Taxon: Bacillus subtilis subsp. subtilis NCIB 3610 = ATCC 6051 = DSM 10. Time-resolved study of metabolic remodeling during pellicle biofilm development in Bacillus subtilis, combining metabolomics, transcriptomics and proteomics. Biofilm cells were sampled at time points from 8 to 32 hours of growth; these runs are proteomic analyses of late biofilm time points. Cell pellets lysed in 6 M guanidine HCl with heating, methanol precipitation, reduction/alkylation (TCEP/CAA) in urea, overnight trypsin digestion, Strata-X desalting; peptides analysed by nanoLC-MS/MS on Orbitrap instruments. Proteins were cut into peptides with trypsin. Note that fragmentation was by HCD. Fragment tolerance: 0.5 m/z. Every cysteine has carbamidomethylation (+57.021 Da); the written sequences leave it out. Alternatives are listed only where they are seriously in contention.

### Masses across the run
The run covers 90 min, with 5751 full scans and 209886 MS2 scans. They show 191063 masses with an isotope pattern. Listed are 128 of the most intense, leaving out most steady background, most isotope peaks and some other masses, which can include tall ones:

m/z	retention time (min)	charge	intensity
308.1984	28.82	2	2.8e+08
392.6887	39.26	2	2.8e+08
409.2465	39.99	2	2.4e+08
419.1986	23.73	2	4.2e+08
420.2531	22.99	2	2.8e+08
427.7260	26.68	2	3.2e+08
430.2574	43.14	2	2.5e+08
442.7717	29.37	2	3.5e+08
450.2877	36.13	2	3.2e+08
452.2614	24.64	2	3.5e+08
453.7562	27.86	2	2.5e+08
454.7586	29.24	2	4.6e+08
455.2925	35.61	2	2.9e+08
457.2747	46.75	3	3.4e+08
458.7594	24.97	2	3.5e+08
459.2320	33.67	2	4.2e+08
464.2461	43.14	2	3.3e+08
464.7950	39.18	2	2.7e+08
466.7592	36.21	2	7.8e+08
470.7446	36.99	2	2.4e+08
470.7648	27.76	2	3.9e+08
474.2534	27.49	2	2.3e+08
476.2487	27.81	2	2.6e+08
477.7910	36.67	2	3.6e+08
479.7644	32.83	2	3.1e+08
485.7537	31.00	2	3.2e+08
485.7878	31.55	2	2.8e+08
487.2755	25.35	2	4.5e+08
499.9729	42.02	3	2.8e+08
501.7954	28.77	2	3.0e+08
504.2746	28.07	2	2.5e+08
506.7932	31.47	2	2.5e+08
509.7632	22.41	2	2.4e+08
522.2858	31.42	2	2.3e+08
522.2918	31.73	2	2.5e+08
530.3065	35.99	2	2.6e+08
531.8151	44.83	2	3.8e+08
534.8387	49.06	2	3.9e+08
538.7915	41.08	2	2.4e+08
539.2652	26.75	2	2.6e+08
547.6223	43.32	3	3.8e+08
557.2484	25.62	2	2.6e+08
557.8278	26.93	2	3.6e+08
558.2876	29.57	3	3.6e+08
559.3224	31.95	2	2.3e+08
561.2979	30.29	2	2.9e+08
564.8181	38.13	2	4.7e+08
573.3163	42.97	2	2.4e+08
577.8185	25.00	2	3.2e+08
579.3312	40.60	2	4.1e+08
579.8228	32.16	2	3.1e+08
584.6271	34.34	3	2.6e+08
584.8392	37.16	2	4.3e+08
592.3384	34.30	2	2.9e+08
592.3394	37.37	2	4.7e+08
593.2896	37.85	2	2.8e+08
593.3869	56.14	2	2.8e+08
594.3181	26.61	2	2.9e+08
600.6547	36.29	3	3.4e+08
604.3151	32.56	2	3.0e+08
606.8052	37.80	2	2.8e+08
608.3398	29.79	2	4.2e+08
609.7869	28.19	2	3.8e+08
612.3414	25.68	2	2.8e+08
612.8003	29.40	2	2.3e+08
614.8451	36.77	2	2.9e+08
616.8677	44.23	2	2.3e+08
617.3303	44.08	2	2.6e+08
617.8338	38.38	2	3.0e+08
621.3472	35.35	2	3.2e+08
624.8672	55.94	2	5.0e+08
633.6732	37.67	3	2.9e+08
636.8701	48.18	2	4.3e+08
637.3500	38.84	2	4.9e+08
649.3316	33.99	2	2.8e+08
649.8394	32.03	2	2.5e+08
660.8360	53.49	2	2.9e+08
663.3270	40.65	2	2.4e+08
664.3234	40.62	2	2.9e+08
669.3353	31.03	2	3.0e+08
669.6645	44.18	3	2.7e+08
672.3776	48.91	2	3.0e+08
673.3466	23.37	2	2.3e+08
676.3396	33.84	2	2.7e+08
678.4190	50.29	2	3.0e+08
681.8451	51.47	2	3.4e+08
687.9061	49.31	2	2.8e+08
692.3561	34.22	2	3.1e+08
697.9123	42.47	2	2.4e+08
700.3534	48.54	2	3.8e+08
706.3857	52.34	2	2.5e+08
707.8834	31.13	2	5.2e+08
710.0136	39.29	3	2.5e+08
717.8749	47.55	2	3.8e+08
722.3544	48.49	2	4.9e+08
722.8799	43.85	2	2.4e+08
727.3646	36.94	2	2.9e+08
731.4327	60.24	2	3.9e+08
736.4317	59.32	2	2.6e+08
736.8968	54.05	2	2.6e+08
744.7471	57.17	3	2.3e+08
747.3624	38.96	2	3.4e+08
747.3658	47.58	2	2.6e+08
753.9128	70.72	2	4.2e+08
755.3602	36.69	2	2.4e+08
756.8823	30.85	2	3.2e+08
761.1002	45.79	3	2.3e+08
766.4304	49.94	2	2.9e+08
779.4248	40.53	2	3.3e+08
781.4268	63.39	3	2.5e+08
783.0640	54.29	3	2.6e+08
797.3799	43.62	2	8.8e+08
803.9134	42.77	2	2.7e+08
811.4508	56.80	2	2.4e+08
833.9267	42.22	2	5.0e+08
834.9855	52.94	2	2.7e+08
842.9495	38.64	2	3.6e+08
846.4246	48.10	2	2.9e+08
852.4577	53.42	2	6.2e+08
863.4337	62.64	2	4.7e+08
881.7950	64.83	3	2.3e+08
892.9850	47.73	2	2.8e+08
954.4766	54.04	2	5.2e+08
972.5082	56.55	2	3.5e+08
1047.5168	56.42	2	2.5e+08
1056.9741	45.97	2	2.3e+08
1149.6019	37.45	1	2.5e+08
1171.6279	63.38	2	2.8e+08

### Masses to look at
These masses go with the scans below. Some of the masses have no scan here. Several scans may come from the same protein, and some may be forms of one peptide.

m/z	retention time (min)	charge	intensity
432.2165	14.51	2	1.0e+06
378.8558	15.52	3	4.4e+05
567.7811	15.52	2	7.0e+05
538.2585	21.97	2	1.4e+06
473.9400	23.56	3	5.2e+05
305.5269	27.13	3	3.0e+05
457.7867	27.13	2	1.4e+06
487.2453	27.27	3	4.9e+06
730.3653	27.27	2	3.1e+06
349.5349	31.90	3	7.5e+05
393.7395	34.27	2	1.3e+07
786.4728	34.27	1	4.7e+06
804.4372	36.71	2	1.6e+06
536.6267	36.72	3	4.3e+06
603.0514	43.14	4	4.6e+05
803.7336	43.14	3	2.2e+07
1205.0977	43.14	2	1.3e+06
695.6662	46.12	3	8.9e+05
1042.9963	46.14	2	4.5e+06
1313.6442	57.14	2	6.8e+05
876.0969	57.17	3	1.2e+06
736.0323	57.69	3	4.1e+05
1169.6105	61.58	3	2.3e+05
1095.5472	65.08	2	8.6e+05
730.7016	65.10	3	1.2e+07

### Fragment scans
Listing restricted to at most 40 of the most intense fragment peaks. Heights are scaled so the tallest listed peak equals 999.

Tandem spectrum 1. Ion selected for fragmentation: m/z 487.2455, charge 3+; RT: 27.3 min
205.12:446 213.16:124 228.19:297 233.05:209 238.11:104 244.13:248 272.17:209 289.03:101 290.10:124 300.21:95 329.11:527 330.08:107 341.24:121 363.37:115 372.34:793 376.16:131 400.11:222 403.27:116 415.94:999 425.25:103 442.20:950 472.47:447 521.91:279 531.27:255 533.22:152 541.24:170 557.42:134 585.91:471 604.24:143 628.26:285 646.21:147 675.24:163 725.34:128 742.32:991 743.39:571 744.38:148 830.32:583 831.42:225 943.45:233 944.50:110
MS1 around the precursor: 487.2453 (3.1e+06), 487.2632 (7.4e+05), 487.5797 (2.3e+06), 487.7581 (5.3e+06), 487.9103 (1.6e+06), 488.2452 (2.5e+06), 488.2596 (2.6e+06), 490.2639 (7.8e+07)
Best hit: ECGAVISPDKIDR
How sure: very strong, 99%
Source protein: UDP-N-acetylmuramoyl-tripeptide--D-alanyl-D-alanine ligase (murF, P96613)
Interpreted peaks:
| m/z | ion |
|---|---|
| 290.10 | y2 |
| 329.11 | b3-H2O |
| 372.34 | y6^2 |
| 400.11 | b4-H2O |
| 403.27 | y3 |
| 415.94 | y7^2 |
| 472.47 | y8^2 |
| 521.91 | y9^2 |
| 531.27 | y4 |
| 557.42 | y10^2 |
| 585.91 | y11^2 or b11^2 |
| 628.26 | y5-H2O |
| 646.21 | y5 |
| 725.34 | y6-H2O |
| 830.32 | y7 |
| 831.42 | y7 isotope |
| 943.45 | y8 |
| 944.50 | y8 isotope |

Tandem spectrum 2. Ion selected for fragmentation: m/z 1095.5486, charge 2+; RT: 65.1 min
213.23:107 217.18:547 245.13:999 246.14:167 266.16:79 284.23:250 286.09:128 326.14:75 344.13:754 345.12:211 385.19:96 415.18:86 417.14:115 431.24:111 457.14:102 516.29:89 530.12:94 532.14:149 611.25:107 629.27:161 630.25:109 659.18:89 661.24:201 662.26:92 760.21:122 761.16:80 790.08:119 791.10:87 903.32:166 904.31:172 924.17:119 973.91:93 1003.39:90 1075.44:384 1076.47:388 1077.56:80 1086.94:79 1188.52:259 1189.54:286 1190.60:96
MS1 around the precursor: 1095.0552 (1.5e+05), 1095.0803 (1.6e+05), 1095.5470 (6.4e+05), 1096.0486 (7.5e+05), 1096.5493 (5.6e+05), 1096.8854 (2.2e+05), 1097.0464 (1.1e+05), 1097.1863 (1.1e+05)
Best hit: MLVLGDMLELGDLEETFHK
How sure: very strong, 99%
Source protein: UDP-N-acetylmuramoyl-tripeptide--D-alanyl-D-alanine ligase (murF, P96613)
Interpreted peaks:
| m/z | ion |
|---|---|
| 217.18 | a2 |
| 245.13 | b2 |
| 266.16 | y2-H2O |
| 284.23 | y2 |
| 326.14 | b3-H2O |
| 344.13 | b3 |
| 431.24 | y3 |
| 457.14 | b4 |
| 532.14 | y4 |
| 611.25 | b6-H2O |
| 629.27 | b6 |
| 659.18 | y11^2 |
| 661.24 | y5 |
| 662.26 | y5 isotope |
| 760.21 | b7 |
| 790.08 | y6 |
| 903.32 | y7 |
| 924.17 | y16^2 |
| 1075.44 | y9 |
| 1188.52 | y10 |

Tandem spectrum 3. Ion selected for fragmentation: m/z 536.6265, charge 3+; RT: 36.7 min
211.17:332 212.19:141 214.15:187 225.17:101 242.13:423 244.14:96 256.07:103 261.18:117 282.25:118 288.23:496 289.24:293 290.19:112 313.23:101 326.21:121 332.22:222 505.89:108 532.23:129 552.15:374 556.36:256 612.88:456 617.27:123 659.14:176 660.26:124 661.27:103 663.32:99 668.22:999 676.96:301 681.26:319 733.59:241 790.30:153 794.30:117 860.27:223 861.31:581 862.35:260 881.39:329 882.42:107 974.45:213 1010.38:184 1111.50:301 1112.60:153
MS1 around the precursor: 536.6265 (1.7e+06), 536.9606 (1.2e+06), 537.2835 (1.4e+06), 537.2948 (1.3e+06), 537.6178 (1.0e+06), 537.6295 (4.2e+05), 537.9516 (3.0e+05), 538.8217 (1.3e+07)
Best hit: AAIQLTESLEGYGKK
How sure: very strong, 99%
Source protein: UDP-N-acetylmuramoyl-tripeptide--D-alanyl-D-alanine ligase (murF, P96613)
Interpreted peaks:
| m/z | ion |
|---|---|
| 256.07 | b3 |
| 332.22 | y3 |
| 505.89 | y9^2 |
| 552.15 | y5 |
| 556.36 | y10^2 |
| 612.88 | y11^2 |
| 663.32 | y6-H2O |
| 676.96 | y12^2 |
| 681.26 | y6 |
| 733.59 | y13^2 |
| 794.30 | y7 |
| 881.39 | y8 |
| 882.42 | y8 isotope |
| 1010.38 | y9 |
| 1111.50 | y10 |
| 1112.60 | y10 isotope |

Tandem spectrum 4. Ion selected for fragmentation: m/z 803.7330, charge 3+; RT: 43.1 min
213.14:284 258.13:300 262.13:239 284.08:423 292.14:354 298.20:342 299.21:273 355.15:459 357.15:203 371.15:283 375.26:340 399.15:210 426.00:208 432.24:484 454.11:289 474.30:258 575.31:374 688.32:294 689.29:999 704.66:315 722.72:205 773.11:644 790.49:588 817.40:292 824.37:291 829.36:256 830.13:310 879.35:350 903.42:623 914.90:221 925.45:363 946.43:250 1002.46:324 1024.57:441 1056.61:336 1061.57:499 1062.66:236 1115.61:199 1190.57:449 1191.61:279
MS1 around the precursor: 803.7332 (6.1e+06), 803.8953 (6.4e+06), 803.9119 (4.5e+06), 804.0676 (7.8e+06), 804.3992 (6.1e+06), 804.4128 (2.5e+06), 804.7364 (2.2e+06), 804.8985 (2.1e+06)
Best hit: LANPDAAVITNIGESHMQDLGSR
How sure: strong, 90%
Source protein: UDP-N-acetylmuramoyl-tripeptide--D-alanyl-D-alanine ligase (murF, P96613)
Interpreted peaks:
| m/z | ion |
|---|---|
| 262.13 | y2 |
| 432.24 | y4 |
| 704.66 | y20^3 |
| 722.72 | y13^2 |
| 773.11 | y14^2 |
| 829.36 | y15^2 |
| 879.35 | y16^2 |
| 914.90 | y17^2 |

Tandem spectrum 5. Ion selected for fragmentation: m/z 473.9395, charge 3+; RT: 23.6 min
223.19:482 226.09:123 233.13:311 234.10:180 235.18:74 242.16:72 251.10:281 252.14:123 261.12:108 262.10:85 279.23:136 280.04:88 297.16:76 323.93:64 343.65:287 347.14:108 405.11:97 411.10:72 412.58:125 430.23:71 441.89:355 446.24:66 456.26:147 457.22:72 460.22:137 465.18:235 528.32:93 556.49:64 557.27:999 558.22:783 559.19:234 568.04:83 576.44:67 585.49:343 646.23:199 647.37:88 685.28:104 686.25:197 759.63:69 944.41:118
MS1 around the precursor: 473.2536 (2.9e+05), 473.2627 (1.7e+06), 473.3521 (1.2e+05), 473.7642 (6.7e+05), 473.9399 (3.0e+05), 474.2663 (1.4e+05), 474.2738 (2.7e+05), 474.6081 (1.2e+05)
Best hit: none found

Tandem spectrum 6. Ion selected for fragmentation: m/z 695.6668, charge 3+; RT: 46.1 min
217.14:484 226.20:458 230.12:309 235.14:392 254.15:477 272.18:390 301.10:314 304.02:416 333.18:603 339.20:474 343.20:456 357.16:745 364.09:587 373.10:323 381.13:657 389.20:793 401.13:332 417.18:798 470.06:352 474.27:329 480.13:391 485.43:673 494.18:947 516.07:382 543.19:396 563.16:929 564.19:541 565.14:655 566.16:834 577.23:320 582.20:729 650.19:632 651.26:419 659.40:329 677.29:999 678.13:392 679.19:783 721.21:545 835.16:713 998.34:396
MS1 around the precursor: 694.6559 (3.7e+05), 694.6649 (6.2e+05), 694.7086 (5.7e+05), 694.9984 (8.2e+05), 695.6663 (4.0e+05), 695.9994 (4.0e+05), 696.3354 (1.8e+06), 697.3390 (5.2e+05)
Best hit: TDSGLSIINDAYNASPTSMK
How sure: strong, 90%
Source protein: UDP-N-acetylmuramoyl-tripeptide--D-alanyl-D-alanine ligase (murF, P96613)
Interpreted peaks:
| m/z | ion |
|---|---|
| 304.02 | b3 |
| 563.16 | y5 |
| 650.19 | y6 |
| 721.21 | y7 |
| 835.16 | y8 |
| 998.34 | y9 |

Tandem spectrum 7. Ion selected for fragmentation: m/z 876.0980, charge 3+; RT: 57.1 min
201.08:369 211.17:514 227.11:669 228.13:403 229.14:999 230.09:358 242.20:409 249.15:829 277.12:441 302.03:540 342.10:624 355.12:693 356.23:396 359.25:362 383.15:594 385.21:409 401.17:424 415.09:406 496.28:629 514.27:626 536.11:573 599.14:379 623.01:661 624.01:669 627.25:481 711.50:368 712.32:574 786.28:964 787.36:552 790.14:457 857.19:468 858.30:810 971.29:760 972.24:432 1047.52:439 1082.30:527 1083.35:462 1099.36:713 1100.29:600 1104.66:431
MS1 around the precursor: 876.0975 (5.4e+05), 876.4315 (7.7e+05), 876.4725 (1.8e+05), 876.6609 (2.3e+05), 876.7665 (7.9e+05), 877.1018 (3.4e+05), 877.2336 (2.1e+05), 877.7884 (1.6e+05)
Best hit: EDGVLIYIGDEPLLQNAYSCQTK
How sure: very strong, 99%
Source protein: UDP-N-acetylmuramoyl-tripeptide--D-alanyl-D-alanine ligase (murF, P96613)
Interpreted peaks:
| m/z | ion |
|---|---|
| 302.03 | b3 |
| 401.17 | b4 |
| 514.27 | b5 |
| 536.11 | y4 |
| 623.01 | y5 |
| 627.25 | b6 |
| 712.32 | y12^2 |
| 786.28 | y6 |
| 787.36 | y6 isotope |
| 790.14 | b7 |
| 857.19 | y7 |
| 971.29 | y8 |
| 972.24 | y8 isotope |
| 1099.36 | y9 |
| 1100.29 | y9 isotope |

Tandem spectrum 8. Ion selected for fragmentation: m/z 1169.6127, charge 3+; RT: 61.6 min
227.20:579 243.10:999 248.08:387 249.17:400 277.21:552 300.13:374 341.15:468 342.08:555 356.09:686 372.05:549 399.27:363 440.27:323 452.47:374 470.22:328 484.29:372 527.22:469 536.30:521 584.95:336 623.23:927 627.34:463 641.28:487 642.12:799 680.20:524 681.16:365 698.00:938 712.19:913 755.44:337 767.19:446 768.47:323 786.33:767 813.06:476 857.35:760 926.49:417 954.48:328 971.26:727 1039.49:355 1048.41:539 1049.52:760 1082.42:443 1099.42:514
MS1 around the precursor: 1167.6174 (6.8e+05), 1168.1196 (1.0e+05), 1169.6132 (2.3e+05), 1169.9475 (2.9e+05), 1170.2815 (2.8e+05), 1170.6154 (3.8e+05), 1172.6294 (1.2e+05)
Relative to scan 7, this peptide measures about 880.54 Da heavier. Shared peaks include scan 7's y4, y5, y6, y7, y8 and y9.
Best hit: LEIINGLKEDGVLIYIGDEPLLQNAYSCQTK
How sure: strong, 90%
Source protein: UDP-N-acetylmuramoyl-tripeptide--D-alanyl-D-alanine ligase (murF, P96613)
Interpreted peaks:
| m/z | ion |
|---|---|
| 243.10 | b2 |
| 248.08 | y2 |
| 356.09 | b3 |
| 536.30 | y4 |
| 623.23 | y5 |
| 641.28 | b12^2 |
| 698.00 | b13^2 |
| 786.33 | y6 |
| 857.35 | y7 |
| 971.26 | y8 |
| 1099.42 | y9 |

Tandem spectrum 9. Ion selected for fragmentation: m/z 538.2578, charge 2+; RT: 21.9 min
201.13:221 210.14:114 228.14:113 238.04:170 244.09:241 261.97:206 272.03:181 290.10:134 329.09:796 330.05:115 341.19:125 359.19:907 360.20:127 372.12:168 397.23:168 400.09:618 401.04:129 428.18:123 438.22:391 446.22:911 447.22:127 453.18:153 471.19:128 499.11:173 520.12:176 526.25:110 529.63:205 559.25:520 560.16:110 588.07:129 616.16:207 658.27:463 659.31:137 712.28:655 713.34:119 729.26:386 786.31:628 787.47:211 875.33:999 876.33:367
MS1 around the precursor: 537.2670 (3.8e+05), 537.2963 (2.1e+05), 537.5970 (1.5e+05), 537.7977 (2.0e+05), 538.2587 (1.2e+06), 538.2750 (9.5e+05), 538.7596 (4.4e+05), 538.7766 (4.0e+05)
Best hit: ECGAVISPDK
How sure: very strong, 99%
Source protein: UDP-N-acetylmuramoyl-tripeptide--D-alanyl-D-alanine ligase (murF, P96613)
Interpreted peaks:
| m/z | ion |
|---|---|
| 244.09 | y2-H2O |
| 261.97 | y2 or a2 |
| 272.03 | b2-H2O |
| 290.10 | b2 |
| 329.09 | b3-H2O |
| 359.19 | y3 |
| 360.20 | y3 isotope |
| 400.09 | b4-H2O |
| 401.04 | b4-H2O isotope |
| 428.18 | y4-H2O |
| 446.22 | y4 |
| 447.22 | y4 isotope |
| 499.11 | b5-H2O |
| 559.25 | y5 |
| 560.16 | y5 isotope |
| 658.27 | y6 |
| 659.31 | y6 isotope |
| 729.26 | y7 |
| 786.31 | y8 |
| 787.47 | y8 isotope |

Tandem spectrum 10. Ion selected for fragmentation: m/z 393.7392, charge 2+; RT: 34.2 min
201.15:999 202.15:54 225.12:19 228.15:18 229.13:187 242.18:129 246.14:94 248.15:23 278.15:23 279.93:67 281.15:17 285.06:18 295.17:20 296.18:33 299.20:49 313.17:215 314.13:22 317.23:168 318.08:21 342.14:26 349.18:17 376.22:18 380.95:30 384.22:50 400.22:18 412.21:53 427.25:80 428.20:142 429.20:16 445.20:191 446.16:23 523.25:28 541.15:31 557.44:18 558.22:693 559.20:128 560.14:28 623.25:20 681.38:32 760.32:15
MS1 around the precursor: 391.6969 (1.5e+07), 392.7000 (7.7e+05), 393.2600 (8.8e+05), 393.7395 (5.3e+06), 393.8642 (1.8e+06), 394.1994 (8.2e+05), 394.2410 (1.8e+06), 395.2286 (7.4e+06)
Best hit: DLLQAVK
How sure: very strong, 98%
Source protein: UDP-N-acetylmuramoyl-tripeptide--D-alanyl-D-alanine ligase (murF, P96613)
Interpreted peaks:
| m/z | ion |
|---|---|
| 201.15 | a2 |
| 229.13 | b2 |
| 246.14 | y2 |
| 299.20 | y3-H2O |
| 317.23 | y3 |
| 342.14 | b3 |
| 427.25 | y4-H2O |
| 428.20 | y4-NH3 |
| 429.20 | y4-NH3 isotope |
| 445.20 | y4 |
| 446.16 | y4 isotope |
| 523.25 | b5-H2O |
| 541.15 | b5 |
| 558.22 | y5 |
| 559.20 | y5 isotope |
| 623.25 | b6-NH3 |

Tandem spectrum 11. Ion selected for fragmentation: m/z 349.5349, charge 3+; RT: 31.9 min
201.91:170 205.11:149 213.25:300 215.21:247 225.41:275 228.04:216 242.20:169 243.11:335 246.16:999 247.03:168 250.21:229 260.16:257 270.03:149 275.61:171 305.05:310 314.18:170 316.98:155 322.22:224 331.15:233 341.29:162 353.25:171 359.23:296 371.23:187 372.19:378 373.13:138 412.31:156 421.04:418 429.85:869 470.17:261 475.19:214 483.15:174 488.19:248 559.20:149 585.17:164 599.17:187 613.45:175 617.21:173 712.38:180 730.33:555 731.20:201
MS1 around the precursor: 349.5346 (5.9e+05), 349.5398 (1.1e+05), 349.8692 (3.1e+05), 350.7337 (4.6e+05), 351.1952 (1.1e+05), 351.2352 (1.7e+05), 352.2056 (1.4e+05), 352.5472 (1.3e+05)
Best hit: GMKLEEIVK
How sure: very strong, 98%
Source protein: UDP-N-acetylmuramoyl-tripeptide--D-alanyl-D-alanine ligase (murF, P96613)
Interpreted peaks:
| m/z | ion |
|---|---|
| 228.04 | y2-H2O |
| 246.16 | y2 |
| 359.23 | y3 |
| 429.85 | y7^2 |
| 488.19 | y4 |
| 559.20 | b5 |
| 617.21 | y5 |
| 730.33 | y6 |
| 731.20 | y6 isotope |

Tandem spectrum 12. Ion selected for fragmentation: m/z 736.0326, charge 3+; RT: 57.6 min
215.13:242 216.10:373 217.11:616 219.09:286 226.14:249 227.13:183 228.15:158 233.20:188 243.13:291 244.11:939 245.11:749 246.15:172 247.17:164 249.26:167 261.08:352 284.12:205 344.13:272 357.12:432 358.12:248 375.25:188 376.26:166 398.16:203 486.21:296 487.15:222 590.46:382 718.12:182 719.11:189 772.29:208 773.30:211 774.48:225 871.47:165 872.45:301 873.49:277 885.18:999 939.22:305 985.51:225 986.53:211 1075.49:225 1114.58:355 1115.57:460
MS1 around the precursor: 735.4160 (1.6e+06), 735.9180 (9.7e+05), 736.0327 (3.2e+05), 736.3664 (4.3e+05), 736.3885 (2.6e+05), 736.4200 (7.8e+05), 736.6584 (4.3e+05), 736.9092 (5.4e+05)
Compared with scan 2, the neutral mass is about 15.99 Da heavier. The peaks in common include scan 2's b3, y2 and y9.
Best hit: MLVLGDM(ox)LELGDLEETFHK
How sure: moderate, 70%
Also possible: M(ox)LVLGDMLELGDLEETFHK, very weak, 15%
Source protein: UDP-N-acetylmuramoyl-tripeptide--D-alanyl-D-alanine ligase (murF, P96613)
Interpreted peaks for the first candidate:
| m/z | ion |
|---|---|
| 216.10 | y3^2 |
| 217.11 | a2 |
| 284.12 | y2 |
| 344.13 | b3 |
| 486.21 | a5 |
| 772.29 | y6-H2O |
| 773.30 | b14^2 or y6-NH3 |
| 871.47 | b8-H2O |
| 1075.49 | y9 |

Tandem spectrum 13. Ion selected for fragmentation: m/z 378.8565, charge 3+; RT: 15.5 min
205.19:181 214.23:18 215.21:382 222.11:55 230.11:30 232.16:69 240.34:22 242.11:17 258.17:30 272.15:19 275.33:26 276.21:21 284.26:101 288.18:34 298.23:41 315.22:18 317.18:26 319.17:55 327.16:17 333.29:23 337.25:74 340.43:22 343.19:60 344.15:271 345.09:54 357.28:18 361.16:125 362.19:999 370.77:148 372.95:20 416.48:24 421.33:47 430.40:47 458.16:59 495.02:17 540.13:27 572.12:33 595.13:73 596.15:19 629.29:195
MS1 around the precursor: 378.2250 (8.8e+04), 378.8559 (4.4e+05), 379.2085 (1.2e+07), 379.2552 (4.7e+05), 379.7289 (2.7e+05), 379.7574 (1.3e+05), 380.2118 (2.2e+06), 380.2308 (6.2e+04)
Best hit: DRVSHYTEK
How sure: strong, 90%
Source protein: UDP-N-acetylmuramoyl-tripeptide--D-alanyl-D-alanine ligase (murF, P96613)
Interpreted peaks:
| m/z | ion |
|---|---|
| 298.23 | b5^2 |
| 370.77 | b6-H2O^2 |
| 458.16 | b4 |
| 540.13 | y4 |
| 595.13 | b5 |
| 596.15 | b5 isotope |

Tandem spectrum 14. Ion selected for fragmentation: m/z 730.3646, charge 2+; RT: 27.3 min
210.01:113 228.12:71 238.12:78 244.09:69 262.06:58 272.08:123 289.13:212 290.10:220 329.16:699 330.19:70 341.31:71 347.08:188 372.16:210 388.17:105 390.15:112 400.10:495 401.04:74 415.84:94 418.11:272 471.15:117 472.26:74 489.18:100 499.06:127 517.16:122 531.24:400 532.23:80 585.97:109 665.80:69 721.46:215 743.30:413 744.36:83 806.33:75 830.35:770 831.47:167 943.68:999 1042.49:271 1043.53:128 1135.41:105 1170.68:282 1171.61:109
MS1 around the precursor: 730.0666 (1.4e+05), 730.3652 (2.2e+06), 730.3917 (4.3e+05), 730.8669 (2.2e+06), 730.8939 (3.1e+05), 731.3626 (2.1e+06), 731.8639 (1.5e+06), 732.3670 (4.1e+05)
Same neutral mass as scan 1, in a different charge state and at about the same time. Shared peaks include scan 1's y4, y6^2, y7, y7^2 and y8.
Best hit: ECGAVISPDKIDR
How sure: very strong, 99%
Source protein: UDP-N-acetylmuramoyl-tripeptide--D-alanyl-D-alanine ligase (murF, P96613)
Interpreted peaks:
| m/z | ion |
|---|---|
| 262.06 | a2 |
| 272.08 | b2-H2O or y2-H2O |
| 290.10 | y2 or b2 |
| 329.16 | b3-H2O |
| 347.08 | b3 |
| 372.16 | y6^2 |
| 390.15 | a4 |
| 400.10 | b4-H2O |
| 401.04 | b4-H2O isotope |
| 415.84 | y7^2 |
| 418.11 | b4 |
| 489.18 | a5 |
| 499.06 | b5-H2O |
| 517.16 | b5 |
| 531.24 | y4 |
| 532.23 | y4 isotope |
| 585.97 | y11^2 or b11^2 |
| 665.80 | y12^2 |
| 721.46 | precursor-H2O^2 |
| 743.30 | y6 |
| 744.36 | y6 isotope |
| 830.35 | y7 |
| 831.47 | y7 isotope |
| 943.68 | y8 |
| 1042.49 | y9 |
| 1043.53 | y9 isotope |
| 1170.68 | y11 or b11 |

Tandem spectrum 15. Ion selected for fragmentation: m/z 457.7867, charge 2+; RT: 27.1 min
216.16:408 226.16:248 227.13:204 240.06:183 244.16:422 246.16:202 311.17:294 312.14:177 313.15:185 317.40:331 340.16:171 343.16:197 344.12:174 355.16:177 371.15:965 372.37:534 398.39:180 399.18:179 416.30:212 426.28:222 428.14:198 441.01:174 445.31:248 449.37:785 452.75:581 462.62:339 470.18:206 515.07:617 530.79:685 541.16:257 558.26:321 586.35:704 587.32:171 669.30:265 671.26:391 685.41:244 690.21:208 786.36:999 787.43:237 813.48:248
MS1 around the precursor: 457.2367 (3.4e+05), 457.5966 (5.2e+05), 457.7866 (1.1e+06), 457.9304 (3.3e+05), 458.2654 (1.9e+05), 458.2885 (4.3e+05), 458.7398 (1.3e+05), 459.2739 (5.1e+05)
Compared with scan 10, the neutral mass is about 128.10 Da heavier. Shared peaks include that scan's y2, y3, y4 and y5. Shifted by that mass: that scan's b3 to 470.18 (b4 here), b5 to 669.30 (b6 here).
Best hit: KDLLQAVK
How sure: very strong, 99%
Source protein: UDP-N-acetylmuramoyl-tripeptide--D-alanyl-D-alanine ligase (murF, P96613)
Interpreted peaks:
| m/z | ion |
|---|---|
| 216.16 | a2 |
| 226.16 | b2-H2O |
| 244.16 | b2 |
| 246.16 | y2 |
| 317.40 | y3 |
| 340.16 | b3-NH3 |
| 428.14 | y4-NH3 |
| 445.31 | y4 |
| 470.18 | b4 |
| 541.16 | y5-NH3 |
| 558.26 | y5 |
| 669.30 | b6 |
| 671.26 | y6 |
| 786.36 | y7 |
| 787.43 | y7 isotope |

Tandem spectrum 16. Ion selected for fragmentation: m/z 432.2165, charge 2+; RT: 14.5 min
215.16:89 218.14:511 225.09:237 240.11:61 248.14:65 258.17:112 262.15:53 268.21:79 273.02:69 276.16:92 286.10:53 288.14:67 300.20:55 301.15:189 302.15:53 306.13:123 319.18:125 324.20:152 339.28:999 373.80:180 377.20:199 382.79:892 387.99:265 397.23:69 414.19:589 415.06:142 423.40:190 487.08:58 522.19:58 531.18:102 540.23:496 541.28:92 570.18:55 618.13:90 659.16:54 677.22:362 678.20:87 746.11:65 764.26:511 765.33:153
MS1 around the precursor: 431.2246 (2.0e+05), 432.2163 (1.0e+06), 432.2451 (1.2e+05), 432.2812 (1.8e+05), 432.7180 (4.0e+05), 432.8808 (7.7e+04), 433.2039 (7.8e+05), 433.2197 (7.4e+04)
Best hit: VSHYTEK
How sure: very strong, 99%
Source protein: UDP-N-acetylmuramoyl-tripeptide--D-alanyl-D-alanine ligase (murF, P96613)
Interpreted peaks:
| m/z | ion |
|---|---|
| 258.17 | y2-H2O |
| 276.16 | y2 |
| 306.13 | b3-H2O |
| 324.20 | b3 |
| 339.28 | y5^2 |
| 373.80 | y6-H2O^2 |
| 377.20 | y3 |
| 382.79 | y6^2 |
| 423.40 | precursor-H2O^2 |
| 487.08 | b4 |
| 522.19 | y4-H2O |
| 540.23 | y4 |
| 541.28 | y4 isotope |
| 570.18 | b5-H2O |
| 677.22 | y5 |
| 678.20 | y5 isotope |
| 764.26 | y6 |
| 765.33 | y6 isotope |

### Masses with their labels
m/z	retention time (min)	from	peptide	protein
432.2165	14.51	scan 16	VSHYTEK	murF
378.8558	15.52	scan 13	DRVSHYTEK	murF
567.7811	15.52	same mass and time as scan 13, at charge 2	DRVSHYTEK	murF
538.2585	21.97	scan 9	ECGAVISPDK	murF
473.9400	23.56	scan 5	no label	-
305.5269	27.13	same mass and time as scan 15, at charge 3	KDLLQAVK	murF
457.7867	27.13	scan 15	KDLLQAVK	murF
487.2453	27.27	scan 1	ECGAVISPDKIDR	murF
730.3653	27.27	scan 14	ECGAVISPDKIDR	murF
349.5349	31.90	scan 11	GMKLEEIVK	murF
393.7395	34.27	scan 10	DLLQAVK	murF
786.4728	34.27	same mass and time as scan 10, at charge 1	DLLQAVK	murF
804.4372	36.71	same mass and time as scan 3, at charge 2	AAIQLTESLEGYGKK	murF
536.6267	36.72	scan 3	AAIQLTESLEGYGKK	murF
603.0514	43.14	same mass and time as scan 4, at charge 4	LANPDAAVITNIGESHMQDLGSR	murF
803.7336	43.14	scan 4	LANPDAAVITNIGESHMQDLGSR	murF
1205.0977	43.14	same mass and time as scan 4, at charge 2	LANPDAAVITNIGESHMQDLGSR	murF
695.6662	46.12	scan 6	TDSGLSIINDAYNASPTSMK	murF
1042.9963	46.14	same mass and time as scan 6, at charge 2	TDSGLSIINDAYNASPTSMK	murF
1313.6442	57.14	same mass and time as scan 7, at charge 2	EDGVLIYIGDEPLLQNAYSCQTK	murF
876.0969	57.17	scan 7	EDGVLIYIGDEPLLQNAYSCQTK	murF
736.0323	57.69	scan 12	MLVLGDM(ox)LELGDLEETFHK (site uncertain)	murF
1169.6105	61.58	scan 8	LEIINGLKEDGVLIYIGDEPLLQNAYSCQTK	murF
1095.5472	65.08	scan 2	MLVLGDMLELGDLEETFHK	murF
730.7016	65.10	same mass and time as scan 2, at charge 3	MLVLGDMLELGDLEETFHK	murF

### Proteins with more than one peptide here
- Scans 1, 2, 3, 4, 6, 7, 8, 9, 10, 11, 12, 13, 14, 15 and 16: 13 peptides of UDP-N-acetylmuramoyl-tripeptide--D-alanyl-D-alanine ligase (murF, P96613). These scans cover residues 179-201, 209-239, 321-387, 409-425 and 441-449 of its 457 residues.